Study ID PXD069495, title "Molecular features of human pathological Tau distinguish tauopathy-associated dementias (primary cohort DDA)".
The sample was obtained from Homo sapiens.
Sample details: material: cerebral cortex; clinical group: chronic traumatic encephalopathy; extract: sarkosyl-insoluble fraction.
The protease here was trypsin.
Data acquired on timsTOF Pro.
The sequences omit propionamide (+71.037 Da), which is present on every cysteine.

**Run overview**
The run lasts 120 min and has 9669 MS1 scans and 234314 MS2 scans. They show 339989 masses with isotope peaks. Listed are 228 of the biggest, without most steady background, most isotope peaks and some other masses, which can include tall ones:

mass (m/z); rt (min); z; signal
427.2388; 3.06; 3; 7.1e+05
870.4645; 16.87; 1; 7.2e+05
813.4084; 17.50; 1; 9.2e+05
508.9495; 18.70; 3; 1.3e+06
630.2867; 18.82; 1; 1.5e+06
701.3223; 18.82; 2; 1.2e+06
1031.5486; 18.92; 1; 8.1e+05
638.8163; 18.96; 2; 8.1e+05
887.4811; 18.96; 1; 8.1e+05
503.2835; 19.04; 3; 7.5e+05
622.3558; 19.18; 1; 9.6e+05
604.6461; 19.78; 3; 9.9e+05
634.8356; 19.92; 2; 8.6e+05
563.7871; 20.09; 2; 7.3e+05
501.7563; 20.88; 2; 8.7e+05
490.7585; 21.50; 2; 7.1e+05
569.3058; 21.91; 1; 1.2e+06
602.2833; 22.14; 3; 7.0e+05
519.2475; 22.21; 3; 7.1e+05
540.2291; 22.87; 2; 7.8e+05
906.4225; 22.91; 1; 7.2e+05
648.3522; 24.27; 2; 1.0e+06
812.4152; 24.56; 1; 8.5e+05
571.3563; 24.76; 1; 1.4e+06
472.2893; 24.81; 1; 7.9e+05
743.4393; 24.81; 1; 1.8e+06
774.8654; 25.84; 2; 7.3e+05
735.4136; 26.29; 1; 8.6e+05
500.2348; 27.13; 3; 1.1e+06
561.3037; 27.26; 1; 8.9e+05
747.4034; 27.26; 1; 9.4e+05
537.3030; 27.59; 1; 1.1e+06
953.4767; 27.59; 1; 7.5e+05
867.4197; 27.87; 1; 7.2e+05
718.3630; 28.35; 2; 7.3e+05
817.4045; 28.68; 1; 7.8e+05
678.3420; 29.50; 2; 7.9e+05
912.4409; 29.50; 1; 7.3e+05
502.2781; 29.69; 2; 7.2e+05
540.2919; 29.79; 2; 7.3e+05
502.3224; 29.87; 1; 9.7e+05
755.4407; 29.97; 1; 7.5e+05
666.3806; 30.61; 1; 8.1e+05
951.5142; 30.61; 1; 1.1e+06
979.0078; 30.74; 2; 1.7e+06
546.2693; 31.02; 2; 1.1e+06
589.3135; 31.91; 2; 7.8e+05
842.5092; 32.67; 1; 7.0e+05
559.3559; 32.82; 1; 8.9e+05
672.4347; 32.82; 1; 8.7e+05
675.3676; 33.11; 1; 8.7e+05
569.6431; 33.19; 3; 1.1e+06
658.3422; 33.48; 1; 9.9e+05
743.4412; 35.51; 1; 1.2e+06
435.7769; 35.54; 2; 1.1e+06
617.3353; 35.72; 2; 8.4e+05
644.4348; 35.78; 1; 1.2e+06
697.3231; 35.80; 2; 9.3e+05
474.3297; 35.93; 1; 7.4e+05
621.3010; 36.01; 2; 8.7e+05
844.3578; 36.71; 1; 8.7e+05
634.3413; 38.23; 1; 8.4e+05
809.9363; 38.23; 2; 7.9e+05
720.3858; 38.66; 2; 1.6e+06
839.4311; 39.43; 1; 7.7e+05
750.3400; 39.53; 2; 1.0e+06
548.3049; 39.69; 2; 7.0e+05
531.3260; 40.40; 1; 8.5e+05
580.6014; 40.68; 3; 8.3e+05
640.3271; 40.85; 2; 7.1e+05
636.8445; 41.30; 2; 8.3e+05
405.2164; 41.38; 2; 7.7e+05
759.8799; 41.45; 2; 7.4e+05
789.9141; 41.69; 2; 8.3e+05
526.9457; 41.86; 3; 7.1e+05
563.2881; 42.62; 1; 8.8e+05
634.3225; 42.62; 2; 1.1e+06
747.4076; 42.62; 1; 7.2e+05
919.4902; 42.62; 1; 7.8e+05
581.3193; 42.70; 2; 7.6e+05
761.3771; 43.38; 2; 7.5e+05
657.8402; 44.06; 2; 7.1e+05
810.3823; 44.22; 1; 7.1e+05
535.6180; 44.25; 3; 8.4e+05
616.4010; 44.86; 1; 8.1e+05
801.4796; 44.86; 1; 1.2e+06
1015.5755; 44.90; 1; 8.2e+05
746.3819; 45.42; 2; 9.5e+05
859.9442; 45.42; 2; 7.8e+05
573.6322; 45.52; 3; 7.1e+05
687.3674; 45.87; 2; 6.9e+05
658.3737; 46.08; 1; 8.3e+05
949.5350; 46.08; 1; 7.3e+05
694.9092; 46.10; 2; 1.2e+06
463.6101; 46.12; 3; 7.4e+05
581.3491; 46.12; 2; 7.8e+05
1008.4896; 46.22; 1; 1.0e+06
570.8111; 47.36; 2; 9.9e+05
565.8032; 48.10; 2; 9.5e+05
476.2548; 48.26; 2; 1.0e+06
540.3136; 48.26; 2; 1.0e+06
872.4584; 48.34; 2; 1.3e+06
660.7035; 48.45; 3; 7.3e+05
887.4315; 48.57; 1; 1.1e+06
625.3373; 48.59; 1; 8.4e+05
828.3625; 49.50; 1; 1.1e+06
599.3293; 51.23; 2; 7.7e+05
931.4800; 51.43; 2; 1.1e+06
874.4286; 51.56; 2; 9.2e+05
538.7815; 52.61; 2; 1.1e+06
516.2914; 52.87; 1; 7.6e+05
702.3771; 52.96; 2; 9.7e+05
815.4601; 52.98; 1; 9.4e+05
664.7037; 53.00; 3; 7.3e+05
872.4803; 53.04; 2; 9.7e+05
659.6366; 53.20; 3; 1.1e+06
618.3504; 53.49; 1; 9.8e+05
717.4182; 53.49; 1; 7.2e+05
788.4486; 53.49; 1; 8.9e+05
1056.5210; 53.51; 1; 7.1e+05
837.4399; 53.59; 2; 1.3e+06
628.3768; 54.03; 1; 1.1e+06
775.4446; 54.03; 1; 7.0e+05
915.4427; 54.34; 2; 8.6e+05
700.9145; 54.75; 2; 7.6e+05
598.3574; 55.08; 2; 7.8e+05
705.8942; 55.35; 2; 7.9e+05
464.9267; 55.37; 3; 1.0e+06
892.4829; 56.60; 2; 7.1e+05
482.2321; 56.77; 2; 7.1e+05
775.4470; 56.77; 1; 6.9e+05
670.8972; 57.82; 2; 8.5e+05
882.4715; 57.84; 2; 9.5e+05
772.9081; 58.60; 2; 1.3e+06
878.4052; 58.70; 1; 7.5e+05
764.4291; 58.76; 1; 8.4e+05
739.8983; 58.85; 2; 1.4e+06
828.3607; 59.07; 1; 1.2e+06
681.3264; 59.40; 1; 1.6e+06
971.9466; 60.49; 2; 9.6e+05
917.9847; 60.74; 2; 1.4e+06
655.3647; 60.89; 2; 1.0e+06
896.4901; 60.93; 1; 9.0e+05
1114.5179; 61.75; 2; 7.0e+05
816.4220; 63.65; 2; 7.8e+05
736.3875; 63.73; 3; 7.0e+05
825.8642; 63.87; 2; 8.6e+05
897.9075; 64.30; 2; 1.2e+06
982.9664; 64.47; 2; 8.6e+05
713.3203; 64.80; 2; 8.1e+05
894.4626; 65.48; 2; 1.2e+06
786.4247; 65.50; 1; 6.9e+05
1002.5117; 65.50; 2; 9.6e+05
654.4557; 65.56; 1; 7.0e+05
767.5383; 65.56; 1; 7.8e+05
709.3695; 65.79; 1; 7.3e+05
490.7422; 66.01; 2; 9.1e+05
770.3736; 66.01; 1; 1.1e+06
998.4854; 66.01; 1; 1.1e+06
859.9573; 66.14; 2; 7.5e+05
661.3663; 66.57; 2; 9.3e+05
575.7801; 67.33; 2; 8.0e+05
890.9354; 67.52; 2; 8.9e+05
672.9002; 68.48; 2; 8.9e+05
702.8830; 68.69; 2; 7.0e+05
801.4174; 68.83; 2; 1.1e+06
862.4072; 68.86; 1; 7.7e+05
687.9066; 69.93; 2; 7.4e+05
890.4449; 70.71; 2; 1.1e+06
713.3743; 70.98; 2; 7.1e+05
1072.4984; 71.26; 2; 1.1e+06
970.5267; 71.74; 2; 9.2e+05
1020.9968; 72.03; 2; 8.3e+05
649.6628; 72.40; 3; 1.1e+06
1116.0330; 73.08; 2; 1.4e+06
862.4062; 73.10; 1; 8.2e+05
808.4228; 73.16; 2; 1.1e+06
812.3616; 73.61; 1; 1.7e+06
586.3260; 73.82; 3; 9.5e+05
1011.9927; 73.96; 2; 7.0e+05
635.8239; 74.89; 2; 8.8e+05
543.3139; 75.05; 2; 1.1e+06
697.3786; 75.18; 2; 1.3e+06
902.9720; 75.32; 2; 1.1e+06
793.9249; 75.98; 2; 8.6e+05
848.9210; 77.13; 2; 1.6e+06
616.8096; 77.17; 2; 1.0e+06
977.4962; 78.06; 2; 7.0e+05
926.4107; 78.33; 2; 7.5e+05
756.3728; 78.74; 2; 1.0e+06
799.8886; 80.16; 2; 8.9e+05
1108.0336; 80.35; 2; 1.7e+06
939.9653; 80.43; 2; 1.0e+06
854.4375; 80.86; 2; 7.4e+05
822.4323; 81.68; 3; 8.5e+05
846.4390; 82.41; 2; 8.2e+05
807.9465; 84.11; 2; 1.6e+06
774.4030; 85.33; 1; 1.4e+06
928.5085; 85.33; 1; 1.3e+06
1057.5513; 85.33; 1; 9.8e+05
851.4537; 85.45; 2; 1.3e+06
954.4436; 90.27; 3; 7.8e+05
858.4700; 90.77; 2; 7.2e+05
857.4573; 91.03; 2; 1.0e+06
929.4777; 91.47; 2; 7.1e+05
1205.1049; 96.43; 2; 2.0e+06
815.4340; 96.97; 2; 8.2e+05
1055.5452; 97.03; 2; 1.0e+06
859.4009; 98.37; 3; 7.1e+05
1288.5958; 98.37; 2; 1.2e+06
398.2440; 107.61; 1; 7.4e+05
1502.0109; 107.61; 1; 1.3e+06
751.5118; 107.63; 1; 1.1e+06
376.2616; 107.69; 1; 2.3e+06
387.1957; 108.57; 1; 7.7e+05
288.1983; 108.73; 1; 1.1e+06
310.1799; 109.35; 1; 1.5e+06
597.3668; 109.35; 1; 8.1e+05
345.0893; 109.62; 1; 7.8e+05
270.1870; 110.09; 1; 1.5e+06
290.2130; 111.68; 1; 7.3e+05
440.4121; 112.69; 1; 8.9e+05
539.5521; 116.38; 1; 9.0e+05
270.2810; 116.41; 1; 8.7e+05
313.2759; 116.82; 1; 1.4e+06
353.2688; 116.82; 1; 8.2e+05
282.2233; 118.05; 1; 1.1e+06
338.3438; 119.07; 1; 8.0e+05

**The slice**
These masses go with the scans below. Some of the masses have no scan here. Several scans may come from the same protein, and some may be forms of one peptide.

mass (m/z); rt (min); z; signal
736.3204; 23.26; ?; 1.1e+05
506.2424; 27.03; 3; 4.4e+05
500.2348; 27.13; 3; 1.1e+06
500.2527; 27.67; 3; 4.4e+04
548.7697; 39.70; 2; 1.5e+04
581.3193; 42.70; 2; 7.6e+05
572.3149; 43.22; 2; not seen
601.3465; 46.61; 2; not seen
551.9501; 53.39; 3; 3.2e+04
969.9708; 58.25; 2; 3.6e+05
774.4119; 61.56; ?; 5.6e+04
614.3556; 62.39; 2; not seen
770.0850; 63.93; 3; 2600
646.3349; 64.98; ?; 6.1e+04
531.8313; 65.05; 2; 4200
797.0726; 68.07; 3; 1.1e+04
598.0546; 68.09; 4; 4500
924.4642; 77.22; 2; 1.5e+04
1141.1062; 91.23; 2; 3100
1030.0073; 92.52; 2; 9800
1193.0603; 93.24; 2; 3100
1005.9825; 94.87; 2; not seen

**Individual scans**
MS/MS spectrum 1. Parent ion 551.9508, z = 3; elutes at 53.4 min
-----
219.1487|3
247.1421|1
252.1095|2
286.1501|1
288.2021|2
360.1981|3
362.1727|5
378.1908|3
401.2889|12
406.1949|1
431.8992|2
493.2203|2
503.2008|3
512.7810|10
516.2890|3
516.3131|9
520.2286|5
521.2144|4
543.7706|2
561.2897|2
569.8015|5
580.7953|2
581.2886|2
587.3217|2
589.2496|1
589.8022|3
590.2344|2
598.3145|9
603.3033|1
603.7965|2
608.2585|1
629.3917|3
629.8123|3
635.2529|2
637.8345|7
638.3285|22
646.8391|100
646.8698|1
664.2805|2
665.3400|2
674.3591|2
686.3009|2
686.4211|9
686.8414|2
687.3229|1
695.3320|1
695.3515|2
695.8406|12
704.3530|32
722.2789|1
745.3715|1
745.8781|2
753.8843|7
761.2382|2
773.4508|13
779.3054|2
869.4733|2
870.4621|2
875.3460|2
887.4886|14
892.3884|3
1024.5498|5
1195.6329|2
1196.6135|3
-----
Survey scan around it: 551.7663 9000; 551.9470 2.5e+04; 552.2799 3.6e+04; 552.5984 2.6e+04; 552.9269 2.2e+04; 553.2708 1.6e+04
Fragment matches: y2 at 288.2021 | y3 at 401.2889 | y4 at 516.3131 | y5 at 629.3917 | y6 at 686.4211 | y7 at 773.4508 | y8 at 887.4886 | y9 at 1024.5498 | y9++ at 512.7810 | y10++ at 569.8015 | y11 at 1195.6329 | y11++ at 598.3145 | y12++ at 646.8391 | y13++ at 704.3530 | y14++ at 753.8843 | b2 at 247.1421 | b3 at 362.1727 | y8-H2O at 869.4733 | y8-NH3 at 870.4621 | y10-NH3++ at 561.2897 | y11-NH3++ at 589.8022 | y12-H2O++ at 637.8345 | y12-NH3++ at 638.3285 | y13-H2O++ at 695.3515 | y13-NH3++ at 695.8406 | y14-NH3++ at 745.3715 | a2 at 219.1487 | internal NH at 252.1095 | internal PGNHN at 520.2286 | y14-NH3++ M+1 at 745.8781
Rank 1: FVDPGNHNSGIDLLR
How sure: 0.99
From: Claudin domain-containing protein 1 (CLDND1, Q9NY35)

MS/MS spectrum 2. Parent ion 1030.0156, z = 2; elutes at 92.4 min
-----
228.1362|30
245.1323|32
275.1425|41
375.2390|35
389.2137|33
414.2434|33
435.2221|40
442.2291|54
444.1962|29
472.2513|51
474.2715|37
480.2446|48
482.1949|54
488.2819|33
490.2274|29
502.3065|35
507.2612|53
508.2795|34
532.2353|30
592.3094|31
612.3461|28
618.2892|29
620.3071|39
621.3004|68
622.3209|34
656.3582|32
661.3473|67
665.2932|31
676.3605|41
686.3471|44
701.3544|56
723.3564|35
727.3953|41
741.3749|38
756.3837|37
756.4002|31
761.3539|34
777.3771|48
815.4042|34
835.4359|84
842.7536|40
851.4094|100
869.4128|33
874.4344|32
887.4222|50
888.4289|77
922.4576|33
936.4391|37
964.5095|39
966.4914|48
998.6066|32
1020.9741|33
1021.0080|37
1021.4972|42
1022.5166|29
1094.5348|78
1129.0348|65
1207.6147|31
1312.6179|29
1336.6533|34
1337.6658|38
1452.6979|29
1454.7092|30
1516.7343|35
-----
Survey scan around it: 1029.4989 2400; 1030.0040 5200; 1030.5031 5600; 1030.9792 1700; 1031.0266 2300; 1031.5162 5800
Fragment matches: y4 at 507.2612 | y5 at 621.3004 | y7 at 835.4359 | y8 at 966.4914 | y9 at 1094.5348 | y10 at 1207.6147 | y11 at 1336.6533 | b4 at 435.2221 | b8 at 851.4094 | b9 at 964.5095 | y4-NH3 at 490.2274 | parent-NH3++ at 1021.0080 | y11 M+1 at 1337.6658
Rank 1: SFSLTSVELQMLTNSCVK as its M+1 isotope
How sure: 0.85
Close rivals: something else (0.15)
From: Breakpoint cluster region protein (BCR, P11274)

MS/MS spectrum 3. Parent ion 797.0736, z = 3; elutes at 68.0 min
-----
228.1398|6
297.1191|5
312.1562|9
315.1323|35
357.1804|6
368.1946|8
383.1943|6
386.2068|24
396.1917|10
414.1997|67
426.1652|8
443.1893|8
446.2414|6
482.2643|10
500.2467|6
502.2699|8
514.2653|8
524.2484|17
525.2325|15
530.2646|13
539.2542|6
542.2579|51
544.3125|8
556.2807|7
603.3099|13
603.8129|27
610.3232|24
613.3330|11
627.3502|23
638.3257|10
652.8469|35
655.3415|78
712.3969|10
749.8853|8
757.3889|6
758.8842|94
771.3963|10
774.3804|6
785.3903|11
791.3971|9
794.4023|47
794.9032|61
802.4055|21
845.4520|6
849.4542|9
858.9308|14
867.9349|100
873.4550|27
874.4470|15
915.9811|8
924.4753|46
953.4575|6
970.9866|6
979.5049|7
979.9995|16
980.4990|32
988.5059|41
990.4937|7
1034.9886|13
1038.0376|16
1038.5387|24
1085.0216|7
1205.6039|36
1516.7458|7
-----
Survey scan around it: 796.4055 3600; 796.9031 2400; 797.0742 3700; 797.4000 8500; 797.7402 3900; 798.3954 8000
Fragment matches: y4 at 500.2467 | y5 at 613.3330 | y6 at 712.3969 | y7 at 849.4542 | y8 at 980.4990 | y10 at 1205.6039 | y10++ at 603.3099 | y11++ at 652.8469 | y13 at 1516.7458 | y13++ at 758.8842 | y14++ at 794.4023 | y15++ at 867.9349 | y16++ at 924.4753 | y17++ at 988.5059 | y18++ at 1038.0376 | b4 at 315.1323 | b5 at 414.1997 | b6 at 542.2579 | b7 at 655.3415 | b8 at 802.4055 | b9 at 873.4550 | y3-NH3 at 368.1946 | y13-H2O++ at 749.8853 | y15-H2O++ at 858.9308 | y16-NH3++ at 915.9811 | y17-H2O++ at 979.5049 | y17-NH3++ at 979.9995 | b4-H2O at 297.1191 | b5-H2O at 396.1917 | b6-H2O at 524.2484 | b6-NH3 at 525.2325 | b7-NH3 at 638.3257 | b8-NH3 at 785.3903 | b10-NH3 at 953.4575 | a5 at 386.2068 | a6 at 514.2653 | a7 at 627.3502 | a9 at 845.4520 | parent-NH3+++ at 791.3971 | internal PDV at 312.1562 | internal APDV at 383.1943 | y14++ M+1 at 794.9032 | y18++ M+1 at 1038.5387
Rank 1: GGAEVQIFAPDVPQMHVIDHTK
How sure: 0.99
From: Glutamine amidotransferase-like class 1 domain-containing protein 3, mitochondrial (GATD3, P0DPI2)

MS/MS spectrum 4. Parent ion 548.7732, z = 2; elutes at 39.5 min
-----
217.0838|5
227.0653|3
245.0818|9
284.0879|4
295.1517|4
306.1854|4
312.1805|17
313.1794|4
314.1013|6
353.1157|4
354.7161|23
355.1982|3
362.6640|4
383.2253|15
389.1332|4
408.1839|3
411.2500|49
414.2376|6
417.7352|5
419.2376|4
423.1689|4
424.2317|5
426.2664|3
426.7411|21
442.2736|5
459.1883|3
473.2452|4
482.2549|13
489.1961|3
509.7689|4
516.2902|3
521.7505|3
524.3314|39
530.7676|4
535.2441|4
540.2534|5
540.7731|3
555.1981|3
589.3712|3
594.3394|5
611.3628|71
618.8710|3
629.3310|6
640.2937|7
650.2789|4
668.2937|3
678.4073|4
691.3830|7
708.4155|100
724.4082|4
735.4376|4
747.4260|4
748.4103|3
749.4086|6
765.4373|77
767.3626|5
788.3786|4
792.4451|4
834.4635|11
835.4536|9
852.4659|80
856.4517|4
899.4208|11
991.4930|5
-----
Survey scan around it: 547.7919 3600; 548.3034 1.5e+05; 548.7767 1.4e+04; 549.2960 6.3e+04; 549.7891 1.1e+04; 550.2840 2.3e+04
Fragment matches: y2 at 312.1805 | y3 at 411.2500 | y4 at 524.3314 | y5 at 611.3628 | y5++ at 306.1854 | y6 at 708.4155 | y6++ at 354.7161 | y7 at 765.4373 | y7++ at 383.2253 | y8 at 852.4659 | y8++ at 426.7411 | b4 at 389.1332 | y2-NH3 at 295.1517 | y5-NH3 at 594.3394 | y6-NH3 at 691.3830 | y7-H2O at 747.4260 | y7-NH3 at 748.4103 | y8-H2O at 834.4635 | y8-NH3 at 835.4536 | y8-H2O++ at 417.7352 | y9-H2O++ at 482.2549 | b2-H2O at 227.0653 | b3-H2O at 314.1013 | b6-H2O at 555.1981 | b7-H2O at 668.2937 | b8-H2O at 767.3626 | a2 at 217.0838 | parent-NH3++ at 540.2534 | internal GPSI at 355.1982
Rank 1: DESGPSIVHR
How sure: 0.99
From: Actin, cytoplasmic 2 (ACTG1, P63261) (or a close relative)

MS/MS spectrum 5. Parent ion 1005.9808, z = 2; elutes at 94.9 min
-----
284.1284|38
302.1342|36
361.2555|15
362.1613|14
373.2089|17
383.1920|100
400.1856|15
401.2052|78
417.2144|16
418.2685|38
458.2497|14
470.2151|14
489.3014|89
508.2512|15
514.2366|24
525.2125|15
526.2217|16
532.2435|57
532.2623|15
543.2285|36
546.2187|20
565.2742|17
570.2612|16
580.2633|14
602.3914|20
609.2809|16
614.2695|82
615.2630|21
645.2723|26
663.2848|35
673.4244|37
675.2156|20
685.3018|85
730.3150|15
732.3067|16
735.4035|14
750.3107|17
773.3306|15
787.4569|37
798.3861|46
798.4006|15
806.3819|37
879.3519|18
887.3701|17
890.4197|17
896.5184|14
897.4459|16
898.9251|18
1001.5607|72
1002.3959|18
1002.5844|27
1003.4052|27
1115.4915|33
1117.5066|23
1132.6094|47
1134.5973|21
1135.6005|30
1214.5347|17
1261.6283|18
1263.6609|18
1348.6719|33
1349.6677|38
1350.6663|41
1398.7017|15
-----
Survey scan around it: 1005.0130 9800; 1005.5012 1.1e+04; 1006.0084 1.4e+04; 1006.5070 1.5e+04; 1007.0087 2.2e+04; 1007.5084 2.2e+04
Fragment matches: y4 at 418.2685 | y5 at 489.3014 | y6 at 602.3914 | y7 at 673.4244 | y8 at 787.4569 | y10 at 1001.5607 | y11 at 1132.6094 | y12 at 1261.6283 | y13 at 1348.6719 | y17++ at 898.9251 | b3 at 302.1342 | b4 at 401.2052 | b5 at 532.2435 | b6 at 663.2848 | b7 at 750.3107 | b8 at 879.3519 | y17-NH3++ at 890.4197 | b3-H2O at 284.1284 | b4-H2O at 383.1920 | b5-H2O at 514.2366 | b6-H2O at 645.2723 | b7-H2O at 732.3067 | a4 at 373.2089 | internal VSVM at 417.2144 | y13 M+1 at 1349.6677 | y13 M+2 at 1350.6663
Rank 1: DVSVMMSEMDVNAIAGTLK
How sure: 0.99
From: Breakpoint cluster region protein (BCR, P11274)

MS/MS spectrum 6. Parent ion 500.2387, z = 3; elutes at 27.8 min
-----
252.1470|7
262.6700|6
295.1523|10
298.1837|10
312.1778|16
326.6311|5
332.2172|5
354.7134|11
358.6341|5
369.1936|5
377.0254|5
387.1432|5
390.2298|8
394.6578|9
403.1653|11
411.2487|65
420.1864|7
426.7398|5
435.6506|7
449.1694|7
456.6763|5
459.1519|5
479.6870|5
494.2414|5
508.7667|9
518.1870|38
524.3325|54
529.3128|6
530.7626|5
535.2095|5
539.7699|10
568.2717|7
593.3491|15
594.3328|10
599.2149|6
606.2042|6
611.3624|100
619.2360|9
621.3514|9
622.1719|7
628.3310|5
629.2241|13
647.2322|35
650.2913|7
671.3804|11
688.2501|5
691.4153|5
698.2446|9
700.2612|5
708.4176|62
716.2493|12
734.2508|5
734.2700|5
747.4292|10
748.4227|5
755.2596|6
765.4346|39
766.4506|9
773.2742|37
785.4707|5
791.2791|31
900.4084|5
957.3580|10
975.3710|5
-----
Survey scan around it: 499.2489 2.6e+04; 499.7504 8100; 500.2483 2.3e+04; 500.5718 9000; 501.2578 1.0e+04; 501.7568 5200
Fragment matches: y2 at 312.1778 | y3 at 411.2487 | y4 at 524.3325 | y4++ at 262.6700 | y5 at 611.3624 | y6 at 708.4176 | y6++ at 354.7134 | y7 at 765.4346 | y8++ at 426.7398 | y10++ at 539.7699 | b5 at 647.2322 | b6 at 734.2700 | b7 at 791.2791 | b9 at 975.3710 | y2-NH3 at 295.1523 | y5-H2O at 593.3491 | y5-NH3 at 594.3328 | y7-H2O at 747.4292 | y7-NH3 at 748.4227 | y10-H2O++ at 530.7626 | b3-H2O at 403.1653 | b4-H2O at 518.1870 | b5-H2O at 629.2241 | b6-H2O at 716.2493 | b7-H2O at 773.2742 | b9-H2O at 957.3580 | a5 at 619.2360
Rank 1: QEYDE[Dehydrated]SGPSIVHR
How sure: 0.50
Close rivals: QEYD[Dehydrated]ESGPSIVHR (0.35); something else (0.15)
Positional isomers that this scan does not fully resolve.
From: Actin, cytoplasmic 2 (ACTG1, P63261) (or a close relative)

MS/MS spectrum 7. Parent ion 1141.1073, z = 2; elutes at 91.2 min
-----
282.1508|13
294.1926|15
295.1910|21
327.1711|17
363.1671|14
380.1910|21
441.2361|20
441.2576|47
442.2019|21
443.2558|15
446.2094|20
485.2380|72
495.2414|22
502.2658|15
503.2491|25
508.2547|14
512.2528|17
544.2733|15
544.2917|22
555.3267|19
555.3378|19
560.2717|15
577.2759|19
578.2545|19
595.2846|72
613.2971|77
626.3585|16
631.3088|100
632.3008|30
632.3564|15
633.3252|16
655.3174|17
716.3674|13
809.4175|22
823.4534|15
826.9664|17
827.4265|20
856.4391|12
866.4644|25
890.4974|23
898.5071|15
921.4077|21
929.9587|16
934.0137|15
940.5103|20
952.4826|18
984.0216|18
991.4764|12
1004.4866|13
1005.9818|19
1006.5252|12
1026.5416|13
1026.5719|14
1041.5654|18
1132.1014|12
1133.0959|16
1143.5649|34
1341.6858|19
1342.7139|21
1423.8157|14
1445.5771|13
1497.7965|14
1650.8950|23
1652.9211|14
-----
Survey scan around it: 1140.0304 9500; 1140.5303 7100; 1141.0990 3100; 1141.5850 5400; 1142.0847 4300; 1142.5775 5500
Fragment matches: y3 at 441.2576 | y11 at 1341.6858 | y14 at 1650.8950 | y17++ at 984.0216 | b6 at 503.2491 | b7 at 631.3088 | b9 at 827.4265 | b10 at 940.5103 | b11 at 1041.5654 | b15 at 1497.7965 | b6-H2O at 485.2380 | b7-H2O at 613.2971 | b9-H2O at 809.4175 | parent-H2O++ at 1132.1014
Rank 1: AAATTSQPVLTSQQIETIFFK
How sure: 0.90
From: Breakpoint cluster region protein (BCR, P11274)

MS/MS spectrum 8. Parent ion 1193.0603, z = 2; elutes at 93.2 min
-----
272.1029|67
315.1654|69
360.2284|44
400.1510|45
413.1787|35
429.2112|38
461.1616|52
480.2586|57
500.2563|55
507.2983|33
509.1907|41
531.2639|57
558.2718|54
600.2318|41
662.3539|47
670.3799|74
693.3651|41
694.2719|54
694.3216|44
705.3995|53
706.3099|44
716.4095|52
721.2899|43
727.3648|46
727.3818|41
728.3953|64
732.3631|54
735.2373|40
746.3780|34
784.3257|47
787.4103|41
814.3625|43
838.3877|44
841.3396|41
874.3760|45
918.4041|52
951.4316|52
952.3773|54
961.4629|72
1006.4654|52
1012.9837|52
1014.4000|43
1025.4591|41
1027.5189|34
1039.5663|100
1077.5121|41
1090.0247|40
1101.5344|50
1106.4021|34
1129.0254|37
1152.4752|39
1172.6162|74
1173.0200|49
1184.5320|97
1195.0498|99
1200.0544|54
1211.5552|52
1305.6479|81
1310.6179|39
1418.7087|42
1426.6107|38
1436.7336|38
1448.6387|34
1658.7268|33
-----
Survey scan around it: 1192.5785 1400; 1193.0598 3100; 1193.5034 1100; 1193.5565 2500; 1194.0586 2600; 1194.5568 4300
Fragment matches: y3 at 360.2284 | y4 at 507.2983 | y6 at 727.3818 | y8 at 961.4629 | y19++ at 1129.0254 | b14 at 1658.7268 | y14-NH3++ at 838.3877 | b4-NH3 at 400.1510 | parent-NH3++ at 1184.5320
Rank 1: QSSNLYCTLEVDSFGYFVNK
How sure: 0.90
From: Breakpoint cluster region protein (BCR, P11274)

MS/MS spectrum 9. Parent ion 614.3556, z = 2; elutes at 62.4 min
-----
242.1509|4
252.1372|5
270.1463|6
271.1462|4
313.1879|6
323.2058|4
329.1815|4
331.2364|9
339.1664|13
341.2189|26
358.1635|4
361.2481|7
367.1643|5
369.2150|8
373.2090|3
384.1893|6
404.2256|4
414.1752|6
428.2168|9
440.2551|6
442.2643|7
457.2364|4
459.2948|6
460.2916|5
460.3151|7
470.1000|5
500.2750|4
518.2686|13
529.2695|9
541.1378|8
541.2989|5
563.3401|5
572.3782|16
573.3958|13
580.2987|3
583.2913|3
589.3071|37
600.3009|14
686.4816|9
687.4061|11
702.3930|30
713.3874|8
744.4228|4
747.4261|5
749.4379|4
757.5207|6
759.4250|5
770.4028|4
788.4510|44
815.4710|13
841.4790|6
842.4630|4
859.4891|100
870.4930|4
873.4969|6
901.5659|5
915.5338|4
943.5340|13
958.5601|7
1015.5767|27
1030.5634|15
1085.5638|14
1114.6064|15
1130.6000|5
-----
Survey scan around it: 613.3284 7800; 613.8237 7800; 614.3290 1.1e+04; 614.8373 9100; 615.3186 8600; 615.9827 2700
Fragment matches: y3 at 331.2364 | y4 at 459.2948 | y5 at 572.3782 | y6 at 687.4061 | y7 at 788.4510 | y8 at 859.4891 | y9 at 958.5601 | y10 at 1015.5767 | b3 at 270.1463 | b4 at 369.2150 | b5 at 440.2551 | b6 at 541.2989 | y4-NH3 at 442.2643 | y8-H2O at 841.4790 | y8-NH3 at 842.4630 | b3-H2O at 252.1372 | a3 at 242.1509 | a4 at 341.2189 | internal IQA at 313.1879 | internal GVAT at 329.1815 | internal DIQA at 428.2168
Rank 1: [Delta:H(2)C(2)]-VSGVATDIQALK
How sure: 0.85
Close rivals: something else (0.15)
From: Breakpoint cluster region protein (BCR, P11274)

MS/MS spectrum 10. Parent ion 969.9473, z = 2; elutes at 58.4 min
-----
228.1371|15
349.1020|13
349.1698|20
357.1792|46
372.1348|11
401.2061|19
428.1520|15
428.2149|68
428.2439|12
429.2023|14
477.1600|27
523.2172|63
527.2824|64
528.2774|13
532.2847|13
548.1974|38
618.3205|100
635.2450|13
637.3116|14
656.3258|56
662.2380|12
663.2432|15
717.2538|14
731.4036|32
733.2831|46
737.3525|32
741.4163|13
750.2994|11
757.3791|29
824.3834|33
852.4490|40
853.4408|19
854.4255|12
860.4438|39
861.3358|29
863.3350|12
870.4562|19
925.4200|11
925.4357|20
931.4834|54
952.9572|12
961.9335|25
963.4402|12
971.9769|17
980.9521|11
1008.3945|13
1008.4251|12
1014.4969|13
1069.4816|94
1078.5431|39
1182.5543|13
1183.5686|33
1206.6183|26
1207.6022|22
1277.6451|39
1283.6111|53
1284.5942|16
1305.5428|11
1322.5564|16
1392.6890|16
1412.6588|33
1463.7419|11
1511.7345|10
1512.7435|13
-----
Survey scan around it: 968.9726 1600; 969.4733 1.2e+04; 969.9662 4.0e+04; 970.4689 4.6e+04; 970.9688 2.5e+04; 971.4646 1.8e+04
Fragment matches: y5 at 618.3205 | y6 at 731.4036 | y7 at 860.4438 | y8 at 931.4834 | y9 at 1078.5431 | y10 at 1206.6183 | y11 at 1277.6451 | b2 at 349.1020 | b3 at 477.1600 | b4 at 548.1974 | b5 at 662.2380 | b6 at 733.2831 | b7 at 861.3358 | b8 at 1008.3945 | internal AEIS at 401.2061
Rank 1: CCQANAQFAEISENLR
How sure: 0.99
From: Breakpoint cluster region protein (BCR, P11274)
Probable second peptide in the scan: NLEAVETLGSTSTICSDK (2+), giving y3 at 349.1698 | b3 at 357.1792 | b4 at 428.2149 | y4 at 523.2172 | b5 at 527.2824 | b6 at 656.3258 | y6 at 737.3525 | y7 at 824.3834 | b8 at 870.4562 | y10 at 1069.4816 | y12 at 1283.6111 | y13 at 1412.6588 | y14 at 1511.7345

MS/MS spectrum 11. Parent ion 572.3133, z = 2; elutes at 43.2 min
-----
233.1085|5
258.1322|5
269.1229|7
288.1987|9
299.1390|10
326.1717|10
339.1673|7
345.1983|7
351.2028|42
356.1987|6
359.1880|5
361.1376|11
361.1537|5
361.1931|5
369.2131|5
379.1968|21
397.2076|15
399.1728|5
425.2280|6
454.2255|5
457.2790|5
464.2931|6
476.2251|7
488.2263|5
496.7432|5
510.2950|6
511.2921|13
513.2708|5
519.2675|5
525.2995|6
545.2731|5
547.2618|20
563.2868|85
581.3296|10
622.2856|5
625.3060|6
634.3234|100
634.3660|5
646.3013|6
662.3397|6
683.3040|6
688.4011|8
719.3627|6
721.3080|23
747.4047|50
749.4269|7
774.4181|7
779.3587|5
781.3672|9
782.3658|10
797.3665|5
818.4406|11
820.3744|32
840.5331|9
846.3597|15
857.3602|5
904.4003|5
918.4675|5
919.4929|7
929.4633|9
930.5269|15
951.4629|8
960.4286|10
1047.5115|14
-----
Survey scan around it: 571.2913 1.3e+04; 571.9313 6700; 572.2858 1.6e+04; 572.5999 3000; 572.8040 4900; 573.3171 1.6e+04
Fragment matches: y3 at 379.1968 | y5 at 563.2868 | y6 at 634.3234 | y7 at 747.4047 | y8 at 818.4406 | y9 at 919.4929 | b3 at 326.1717 | b4 at 397.2076 | b5 at 510.2950 | b6 at 581.3296 | y3-H2O at 361.1931 | y5-H2O at 545.2731 | a4 at 369.2131
Rank 1: [Glu->pyro-Glu]-EITALAPSTMK
How sure: 0.70
Close rivals: something else (0.30)
From: Actin, cytoplasmic 2 (ACTG1, P63261) (or a close relative), if the peptide is right

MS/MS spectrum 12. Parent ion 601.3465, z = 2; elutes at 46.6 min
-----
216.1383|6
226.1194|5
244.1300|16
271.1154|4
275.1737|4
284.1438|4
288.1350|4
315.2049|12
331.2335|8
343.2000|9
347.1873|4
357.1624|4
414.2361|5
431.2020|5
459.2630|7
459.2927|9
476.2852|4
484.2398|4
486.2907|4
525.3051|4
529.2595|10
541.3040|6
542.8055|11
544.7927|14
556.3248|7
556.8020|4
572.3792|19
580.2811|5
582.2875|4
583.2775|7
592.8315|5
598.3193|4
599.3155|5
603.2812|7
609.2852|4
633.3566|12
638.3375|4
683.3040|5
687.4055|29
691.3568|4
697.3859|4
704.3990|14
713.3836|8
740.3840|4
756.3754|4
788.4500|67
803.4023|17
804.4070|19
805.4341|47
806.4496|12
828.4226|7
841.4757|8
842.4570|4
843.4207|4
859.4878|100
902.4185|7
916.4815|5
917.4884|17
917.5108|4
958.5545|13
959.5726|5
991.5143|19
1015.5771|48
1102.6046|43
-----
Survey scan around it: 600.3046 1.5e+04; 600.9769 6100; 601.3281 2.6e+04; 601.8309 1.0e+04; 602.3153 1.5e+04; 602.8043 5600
Compared with scan 9, the neutral mass is about 26.02 Da lighter. The peaks in common include that scan's y3, y4, y5, y6, y7, y8, y9 and y10. Shifted by that mass: that scan's b3 to 244.1300, b4 to 343.2000, b5 to 414.2361.
Fragment matches: y3 at 331.2335 | y4 at 459.2927 | y5 at 572.3792 | y6 at 687.4055 | y7 at 788.4500 | y8 at 859.4878 | y9 at 958.5545 | y10 at 1015.5771 | y11 at 1102.6046 | b3 at 244.1300 | b4 at 343.2000 | b5 at 414.2361 | y8-H2O at 841.4757 | y8-NH3 at 842.4570 | y11-H2O++ at 542.8055 | b3-H2O at 226.1194 | a3 at 216.1383 | a4 at 315.2049 | parent-NH3++ at 592.8315
Rank 1: VSGVATDIQALK
How sure: 0.99
From: Breakpoint cluster region protein (BCR, P11274)

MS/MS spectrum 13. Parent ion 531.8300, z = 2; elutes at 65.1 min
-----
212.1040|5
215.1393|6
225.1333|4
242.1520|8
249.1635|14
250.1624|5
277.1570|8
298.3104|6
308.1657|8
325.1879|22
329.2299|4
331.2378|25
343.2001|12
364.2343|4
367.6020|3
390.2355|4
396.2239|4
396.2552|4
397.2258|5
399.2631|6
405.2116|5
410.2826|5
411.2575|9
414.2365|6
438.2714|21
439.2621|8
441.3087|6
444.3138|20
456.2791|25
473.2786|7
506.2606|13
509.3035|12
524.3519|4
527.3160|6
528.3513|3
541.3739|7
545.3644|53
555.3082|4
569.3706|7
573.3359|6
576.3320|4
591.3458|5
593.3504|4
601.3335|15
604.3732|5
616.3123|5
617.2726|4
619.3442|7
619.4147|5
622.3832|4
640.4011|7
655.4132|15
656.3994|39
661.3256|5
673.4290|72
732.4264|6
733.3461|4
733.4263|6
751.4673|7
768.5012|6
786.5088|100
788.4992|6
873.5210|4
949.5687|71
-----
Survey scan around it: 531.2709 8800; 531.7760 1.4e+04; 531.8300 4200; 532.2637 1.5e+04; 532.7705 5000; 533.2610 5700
Fragment matches: y3 at 331.2378 | y4 at 444.3138 | y5 at 545.3644 | y6 at 673.4290 | y7 at 786.5088 | y8 at 949.5687 | b2 at 277.1570 | b3 at 390.2355 | b5 at 619.3442 | b6 at 732.4264 | y6-H2O at 655.4132 | y6-NH3 at 656.3994 | y7-H2O at 768.5012 | b5-H2O at 601.3335 | a2 at 249.1635 | a5 at 591.3458 | internal TL at 215.1393 | internal YLQ at 405.2116 | internal LQTL at 456.2791 | internal YLQT at 506.2606
Rank 1: IYLQTLLAK
How sure: 0.99
From: Breakpoint cluster region protein (BCR, P11274)

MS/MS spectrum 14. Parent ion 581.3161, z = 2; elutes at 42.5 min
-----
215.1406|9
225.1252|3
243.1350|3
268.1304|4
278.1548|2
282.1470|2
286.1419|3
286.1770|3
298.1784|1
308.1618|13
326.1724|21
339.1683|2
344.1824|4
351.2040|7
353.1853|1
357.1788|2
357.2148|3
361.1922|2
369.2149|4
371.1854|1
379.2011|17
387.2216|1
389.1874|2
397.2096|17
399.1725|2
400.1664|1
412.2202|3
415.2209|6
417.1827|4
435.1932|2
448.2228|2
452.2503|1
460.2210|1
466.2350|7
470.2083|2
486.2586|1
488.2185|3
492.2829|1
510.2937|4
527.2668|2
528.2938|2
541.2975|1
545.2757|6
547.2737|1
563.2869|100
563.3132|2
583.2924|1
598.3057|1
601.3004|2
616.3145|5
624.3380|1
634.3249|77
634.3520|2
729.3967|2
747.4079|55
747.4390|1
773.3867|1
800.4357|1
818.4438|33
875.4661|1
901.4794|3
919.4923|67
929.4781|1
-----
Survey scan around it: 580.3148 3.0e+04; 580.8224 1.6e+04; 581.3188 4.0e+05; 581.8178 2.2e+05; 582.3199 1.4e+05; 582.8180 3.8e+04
Fragment matches: y2 at 278.1548 | y3 at 379.2011 | y4 at 466.2350 | y5 at 563.2869 | y5++ at 282.1470 | y6 at 634.3249 | y7 at 747.4079 | y8 at 818.4438 | y9 at 919.4923 | b2 at 243.1350 | b3 at 344.1824 | b4 at 415.2209 | y3-H2O at 361.1922 | y4-H2O at 448.2228 | y5-H2O at 545.2757 | y6-H2O at 616.3145 | y7-H2O at 729.3967 | y8-H2O at 800.4357 | y9-H2O at 901.4794 | b2-H2O at 225.1252 | b3-H2O at 326.1724 | b4-H2O at 397.2096 | b5-H2O at 510.2937 | a2 at 215.1406 | a4 at 387.2216 | internal PST-H2O at 268.1304 | internal PST at 286.1419 | internal ITA at 286.1770 | internal APST at 357.1788 | internal TALA at 357.2148 | internal LAPS at 369.2149 | internal PSTM at 417.1827
Rank 1: EITALAPSTMK
How sure: 0.99
From: Actin, cytoplasmic 2 (ACTG1, P63261) (or a close relative)

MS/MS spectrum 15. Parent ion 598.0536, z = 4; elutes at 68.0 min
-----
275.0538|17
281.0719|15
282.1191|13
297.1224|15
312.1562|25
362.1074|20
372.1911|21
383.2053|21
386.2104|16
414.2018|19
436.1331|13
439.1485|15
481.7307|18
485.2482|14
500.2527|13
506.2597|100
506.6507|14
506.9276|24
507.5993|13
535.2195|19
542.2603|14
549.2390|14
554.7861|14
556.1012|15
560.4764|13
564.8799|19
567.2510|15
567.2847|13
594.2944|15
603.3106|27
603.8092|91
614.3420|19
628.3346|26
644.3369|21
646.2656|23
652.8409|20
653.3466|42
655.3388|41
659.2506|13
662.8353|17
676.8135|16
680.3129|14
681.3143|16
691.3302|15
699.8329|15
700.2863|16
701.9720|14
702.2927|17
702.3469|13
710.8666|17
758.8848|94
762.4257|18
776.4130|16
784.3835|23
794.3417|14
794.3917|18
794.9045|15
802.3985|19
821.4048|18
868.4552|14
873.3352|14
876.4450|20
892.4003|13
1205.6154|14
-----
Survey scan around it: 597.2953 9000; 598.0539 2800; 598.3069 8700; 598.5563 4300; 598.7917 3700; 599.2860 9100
Same neutral mass as scan 3, in a different charge state and at about the same time. Recurring here: that scan's b7, b8, y4, y10, y10++, y11++, y13++ and y14++.
Fragment matches: y4 at 500.2527 | y9++ at 554.7861 | y10 at 1205.6154 | y10++ at 603.3106 | y11++ at 652.8409 | y13++ at 758.8848 | y13+++ at 506.2597 | y14++ at 794.3917 | b5 at 414.2018 | b6 at 542.2603 | b7 at 655.3388 | b8 at 802.3985 | y10-H2O++ at 594.2944 | y11-NH3++ at 644.3369 | b4-H2O at 297.1224 | b8-H2O at 784.3835 | internal PDV at 312.1562
Rank 1: GGAEVQIFAPDVPQMHVIDHTK
How sure: 0.90
From: Glutamine amidotransferase-like class 1 domain-containing protein 3, mitochondrial (GATD3, P0DPI2)

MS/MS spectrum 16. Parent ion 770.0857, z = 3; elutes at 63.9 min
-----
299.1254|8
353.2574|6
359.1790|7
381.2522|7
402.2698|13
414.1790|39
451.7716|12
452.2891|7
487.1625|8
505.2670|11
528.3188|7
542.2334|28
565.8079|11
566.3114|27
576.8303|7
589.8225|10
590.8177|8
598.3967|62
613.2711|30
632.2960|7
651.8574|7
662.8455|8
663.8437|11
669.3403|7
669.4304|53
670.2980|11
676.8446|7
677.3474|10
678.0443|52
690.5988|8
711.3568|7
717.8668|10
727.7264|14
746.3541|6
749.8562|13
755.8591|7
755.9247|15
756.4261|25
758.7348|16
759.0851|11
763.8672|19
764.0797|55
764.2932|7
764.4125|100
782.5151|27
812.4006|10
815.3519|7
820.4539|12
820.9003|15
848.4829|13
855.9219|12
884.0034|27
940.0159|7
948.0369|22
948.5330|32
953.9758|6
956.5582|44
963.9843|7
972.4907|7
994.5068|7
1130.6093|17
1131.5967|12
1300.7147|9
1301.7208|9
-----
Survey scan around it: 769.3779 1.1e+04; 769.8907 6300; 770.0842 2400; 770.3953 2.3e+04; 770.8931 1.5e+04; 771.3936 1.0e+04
Fragment matches: y4 at 402.2698 | y6 at 598.3967 | y7 at 669.4304 | y8 at 782.5151 | y9 at 956.5582 | y10 at 1130.6093 | y10++ at 565.8079 | y12 at 1300.7147 | y14++ at 755.9247 | y16++ at 848.4829 | y17++ at 884.0034 | y18++ at 948.0369 | y19+++ at 678.0443 | b3 at 414.1790 | b4 at 542.2334 | b5 at 613.2711 | b6 at 670.2980 | b11++ at 589.8225 | b12++ at 676.8446 | b13++ at 763.8672 | b15++ at 855.9219 | b17++ at 953.9758 | parent-H2O+++ at 764.0797 | parent-NH3+++ at 764.4125 | internal PIGL at 381.2522 | internal PVLAA at 452.2891 | b12++ M+1 at 677.3474 | y14++ M+1 at 756.4261 | y18++ M+1 at 948.5330 | y12 M+1 at 1301.7208
Rank 1: EFHQAGKPIGLCCIAPVLAAK
How sure: 0.99
From: Glutamine amidotransferase-like class 1 domain-containing protein 3, mitochondrial (GATD3, P0DPI2)

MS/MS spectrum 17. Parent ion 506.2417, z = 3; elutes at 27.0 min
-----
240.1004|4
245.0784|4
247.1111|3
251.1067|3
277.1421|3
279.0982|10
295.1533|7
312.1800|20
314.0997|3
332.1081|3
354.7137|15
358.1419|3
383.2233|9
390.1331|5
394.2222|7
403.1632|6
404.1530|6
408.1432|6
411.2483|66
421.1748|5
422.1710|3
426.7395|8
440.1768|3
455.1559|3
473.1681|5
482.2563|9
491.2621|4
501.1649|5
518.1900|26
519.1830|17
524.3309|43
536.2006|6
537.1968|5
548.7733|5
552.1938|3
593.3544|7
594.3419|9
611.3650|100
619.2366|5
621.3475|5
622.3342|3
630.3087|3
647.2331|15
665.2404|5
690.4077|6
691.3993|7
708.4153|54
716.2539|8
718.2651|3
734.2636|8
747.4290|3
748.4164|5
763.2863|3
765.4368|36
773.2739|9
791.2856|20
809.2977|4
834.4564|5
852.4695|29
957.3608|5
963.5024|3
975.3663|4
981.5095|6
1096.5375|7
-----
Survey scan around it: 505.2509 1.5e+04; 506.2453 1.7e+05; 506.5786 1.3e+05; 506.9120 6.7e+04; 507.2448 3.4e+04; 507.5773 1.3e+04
Against scan 4, the neutral mass is about 420.17 Da heavier. Recurring here: that scan's y4, y5, y6, y6++, y7, y7++, y8 and y8++. Moved by the same mass: that scan's b4 to 809.2977 (b7 here).
Fragment matches: y2 at 312.1800 | y3 at 411.2483 | y4 at 524.3309 | y5 at 611.3650 | y6 at 708.4153 | y6++ at 354.7137 | y7 at 765.4368 | y7++ at 383.2233 | y8 at 852.4695 | y8++ at 426.7395 | y9 at 981.5095 | y9++ at 491.2621 | y10 at 1096.5375 | y10++ at 548.7733 | y11++ at 630.3087 | b3 at 421.1748 | b4 at 536.2006 | b5 at 665.2404 | b7 at 809.2977 | y2-NH3 at 295.1533 | y3-NH3 at 394.2222 | y5-H2O at 593.3544 | y5-NH3 at 594.3419 | y6-H2O at 690.4077 | y6-NH3 at 691.3993 | y7-H2O at 747.4290 | y7-NH3 at 748.4164 | y8-H2O at 834.4564 | y9-H2O at 963.5024 | y9-H2O++ at 482.2563 | b2-H2O at 240.1004 | b3-H2O at 403.1632 | b3-NH3 at 404.1530 | b4-H2O at 518.1900 | b5-H2O at 647.2331 | b6-H2O at 734.2636 | b7-H2O at 791.2856 | b9-H2O at 975.3663 | internal DE at 245.0784 | internal YD at 279.0982 | internal DES-H2O at 314.0997 | internal DES at 332.1081 | internal EYD-H2O at 390.1331 | internal EYD at 408.1432
Rank 1: QEYDESGPSIVHR
How sure: 0.99
From: Actin, cytoplasmic 2 (ACTG1, P63261) (or a close relative)

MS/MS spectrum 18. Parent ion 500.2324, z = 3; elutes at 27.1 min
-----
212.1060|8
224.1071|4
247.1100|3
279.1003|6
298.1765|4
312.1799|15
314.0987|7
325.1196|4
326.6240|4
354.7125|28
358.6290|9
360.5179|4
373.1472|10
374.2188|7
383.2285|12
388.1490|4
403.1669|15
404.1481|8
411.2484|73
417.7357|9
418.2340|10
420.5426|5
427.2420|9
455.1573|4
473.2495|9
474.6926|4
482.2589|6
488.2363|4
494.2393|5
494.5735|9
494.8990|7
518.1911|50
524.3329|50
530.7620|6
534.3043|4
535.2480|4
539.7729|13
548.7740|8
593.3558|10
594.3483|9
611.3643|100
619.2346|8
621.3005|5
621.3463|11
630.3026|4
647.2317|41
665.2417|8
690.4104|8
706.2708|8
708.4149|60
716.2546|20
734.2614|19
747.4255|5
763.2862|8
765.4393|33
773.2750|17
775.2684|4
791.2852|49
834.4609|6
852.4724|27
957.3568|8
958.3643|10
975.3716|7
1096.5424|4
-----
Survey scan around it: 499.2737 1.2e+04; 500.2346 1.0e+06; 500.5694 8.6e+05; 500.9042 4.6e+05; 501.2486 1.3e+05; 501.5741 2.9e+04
Relative to scan 17, this peptide measures about 18.03 Da lighter. Shared peaks include scan 17's y2, y3, y4, y5, y6, y6++, y7 and y7++. Moved by the same mass, divided by the ion's charge: scan 17's b7 to 791.2852, y8 to 834.4609, y8++ to 417.7357, y9++ to 482.2589, y10++ to 539.7729.
Fragment matches: y2 at 312.1799 | y3 at 411.2484 | y4 at 524.3329 | y5 at 611.3643 | y6 at 708.4149 | y6++ at 354.7125 | y7 at 765.4393 | y7++ at 383.2285 | y8 at 834.4609 | y8++ at 417.7357 | y9++ at 482.2589 | y10++ at 539.7729 | y11++ at 621.3005 | b5 at 665.2417 | b6 at 734.2614 | b7 at 791.2852 | b9 at 975.3716 | y5-H2O at 593.3558 | y6-H2O at 690.4104 | y7-H2O at 747.4255 | y7-H2O++ at 374.2188 | y9-H2O++ at 473.2495 | y10-H2O++ at 530.7620 | b3-H2O at 403.1669 | b3-NH3 at 404.1481 | b4-H2O at 518.1911 | b5-H2O at 647.2317 | b6-H2O at 716.2546 | b7-H2O at 773.2750 | b9-H2O at 957.3568 | a6 at 706.2708 | parent-H2O+++ at 494.2393 | internal YD at 279.1003 | internal PSI at 298.1765 | internal DES[Dehydrated] at 314.0987 | internal PSIVH at 534.3043
Rank 1: QEYDES[Dehydrated]GPSIVHR
How sure: 0.80
Close rivals: QEYDE[Dehydrated]SGPSIVHR (0.10)
Positional isomers that this scan does not fully resolve.
From: Actin, cytoplasmic 2 (ACTG1, P63261) (or a close relative)

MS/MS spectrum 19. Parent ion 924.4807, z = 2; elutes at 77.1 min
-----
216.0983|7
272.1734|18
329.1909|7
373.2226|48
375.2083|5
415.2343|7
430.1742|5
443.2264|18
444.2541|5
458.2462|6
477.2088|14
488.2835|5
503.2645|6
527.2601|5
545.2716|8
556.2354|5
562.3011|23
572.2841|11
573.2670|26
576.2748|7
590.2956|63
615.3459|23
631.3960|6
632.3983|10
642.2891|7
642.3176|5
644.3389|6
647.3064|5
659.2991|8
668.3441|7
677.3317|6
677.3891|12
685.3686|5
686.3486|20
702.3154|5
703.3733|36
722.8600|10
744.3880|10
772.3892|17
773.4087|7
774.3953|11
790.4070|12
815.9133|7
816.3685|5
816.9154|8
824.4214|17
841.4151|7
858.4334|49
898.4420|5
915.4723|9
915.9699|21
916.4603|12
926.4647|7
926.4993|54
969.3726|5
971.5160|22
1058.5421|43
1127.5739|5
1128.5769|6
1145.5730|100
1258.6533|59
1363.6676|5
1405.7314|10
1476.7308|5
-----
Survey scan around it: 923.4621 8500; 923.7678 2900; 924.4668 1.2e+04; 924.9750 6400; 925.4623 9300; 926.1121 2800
Fragment matches: y2 at 272.1734 | y3 at 373.2226 | y5 at 615.3459 | y6 at 744.3880 | y7 at 858.4334 | y8 at 971.5160 | y9 at 1058.5421 | y10 at 1145.5730 | y11 at 1258.6533 | y12 at 1405.7314 | y14++ at 824.4214 | b4 at 443.2264 | b5 at 590.2956 | b6 at 703.3733 | b7 at 790.4070 | y7-NH3 at 841.4151 | y10-H2O at 1127.5739 | y14-NH3++ at 815.9133 | b5-H2O at 572.2841 | b5-NH3 at 573.2670 | b6-H2O at 685.3686 | b6-NH3 at 686.3486 | b7-H2O at 772.3892 | a5 at 562.3011 | parent-H2O++ at 915.4723 | parent-NH3++ at 915.9699 | internal SQ at 216.0983 | internal SQNF at 477.2088 | internal QNFL at 503.2645 | y10-H2O M+1 at 1128.5769
Rank 1: ISQNFLSSINEEITPR
How sure: 0.99
From: Breakpoint cluster region protein (BCR, P11274)

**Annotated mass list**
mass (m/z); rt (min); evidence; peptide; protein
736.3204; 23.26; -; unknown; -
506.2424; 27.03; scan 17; QEYDESGPSIVHR; ACTG1 (or a close relative)
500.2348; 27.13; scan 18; QEYDES[Dehydrated]GPSIVHR (site uncertain); ACTG1 (or a close relative)
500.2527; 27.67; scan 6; QEYDE[Dehydrated]SGPSIVHR (site uncertain); ACTG1 (or a close relative)
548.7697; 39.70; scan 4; DESGPSIVHR; ACTG1 (or a close relative)
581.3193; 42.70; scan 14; EITALAPSTMK; ACTG1 (or a close relative)
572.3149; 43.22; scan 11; [Glu->pyro-Glu]-EITALAPSTMK (uncertain); ACTG1 (or a close relative), if the peptide is right
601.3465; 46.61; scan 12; VSGVATDIQALK; BCR
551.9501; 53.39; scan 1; FVDPGNHNSGIDLLR; CLDND1
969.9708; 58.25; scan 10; CCQANAQFAEISENLR; BCR
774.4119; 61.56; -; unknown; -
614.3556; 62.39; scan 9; [Delta:H(2)C(2)]-VSGVATDIQALK; BCR
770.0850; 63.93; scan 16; EFHQAGKPIGLCCIAPVLAAK; GATD3
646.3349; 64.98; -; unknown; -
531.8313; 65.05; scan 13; IYLQTLLAK; BCR
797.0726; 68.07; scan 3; GGAEVQIFAPDVPQMHVIDHTK; GATD3
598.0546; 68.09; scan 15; GGAEVQIFAPDVPQMHVIDHTK; GATD3
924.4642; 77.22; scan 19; ISQNFLSSINEEITPR; BCR
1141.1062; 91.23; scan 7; AAATTSQPVLTSQQIETIFFK; BCR
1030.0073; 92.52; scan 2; SFSLTSVELQMLTNSCVK as its M+1 isotope; BCR
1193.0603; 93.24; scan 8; QSSNLYCTLEVDSFGYFVNK; BCR
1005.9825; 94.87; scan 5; DVSVMMSEMDVNAIAGTLK; BCR

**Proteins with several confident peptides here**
- Scans 2, 5, 7, 8, 9, 10, 12, 13 and 19: 8 peptides of Breakpoint cluster region protein (BCR, P11274). These scans cover residues 57-65, 529-549, 608-623, 680-695, 871-888, 925-944, 1091-1102 and 1111-1129 of its 1271 residues.
- Scans 3, 15 and 16: 2 peptides of Glutamine amidotransferase-like class 1 domain-containing protein 3, mitochondrial (GATD3, P0DPI2). These scans cover residues 73-94 and 165-185 of its 268 residues.
- Scans 4, 6, 14, 17 and 18: 3 peptides of Actin, cytoplasmic 2 (ACTG1, P63261). These scans cover residues 316-326 and 360-372 of its 375 residues. Each could also come from a close relative. Scan 11 may belong here too.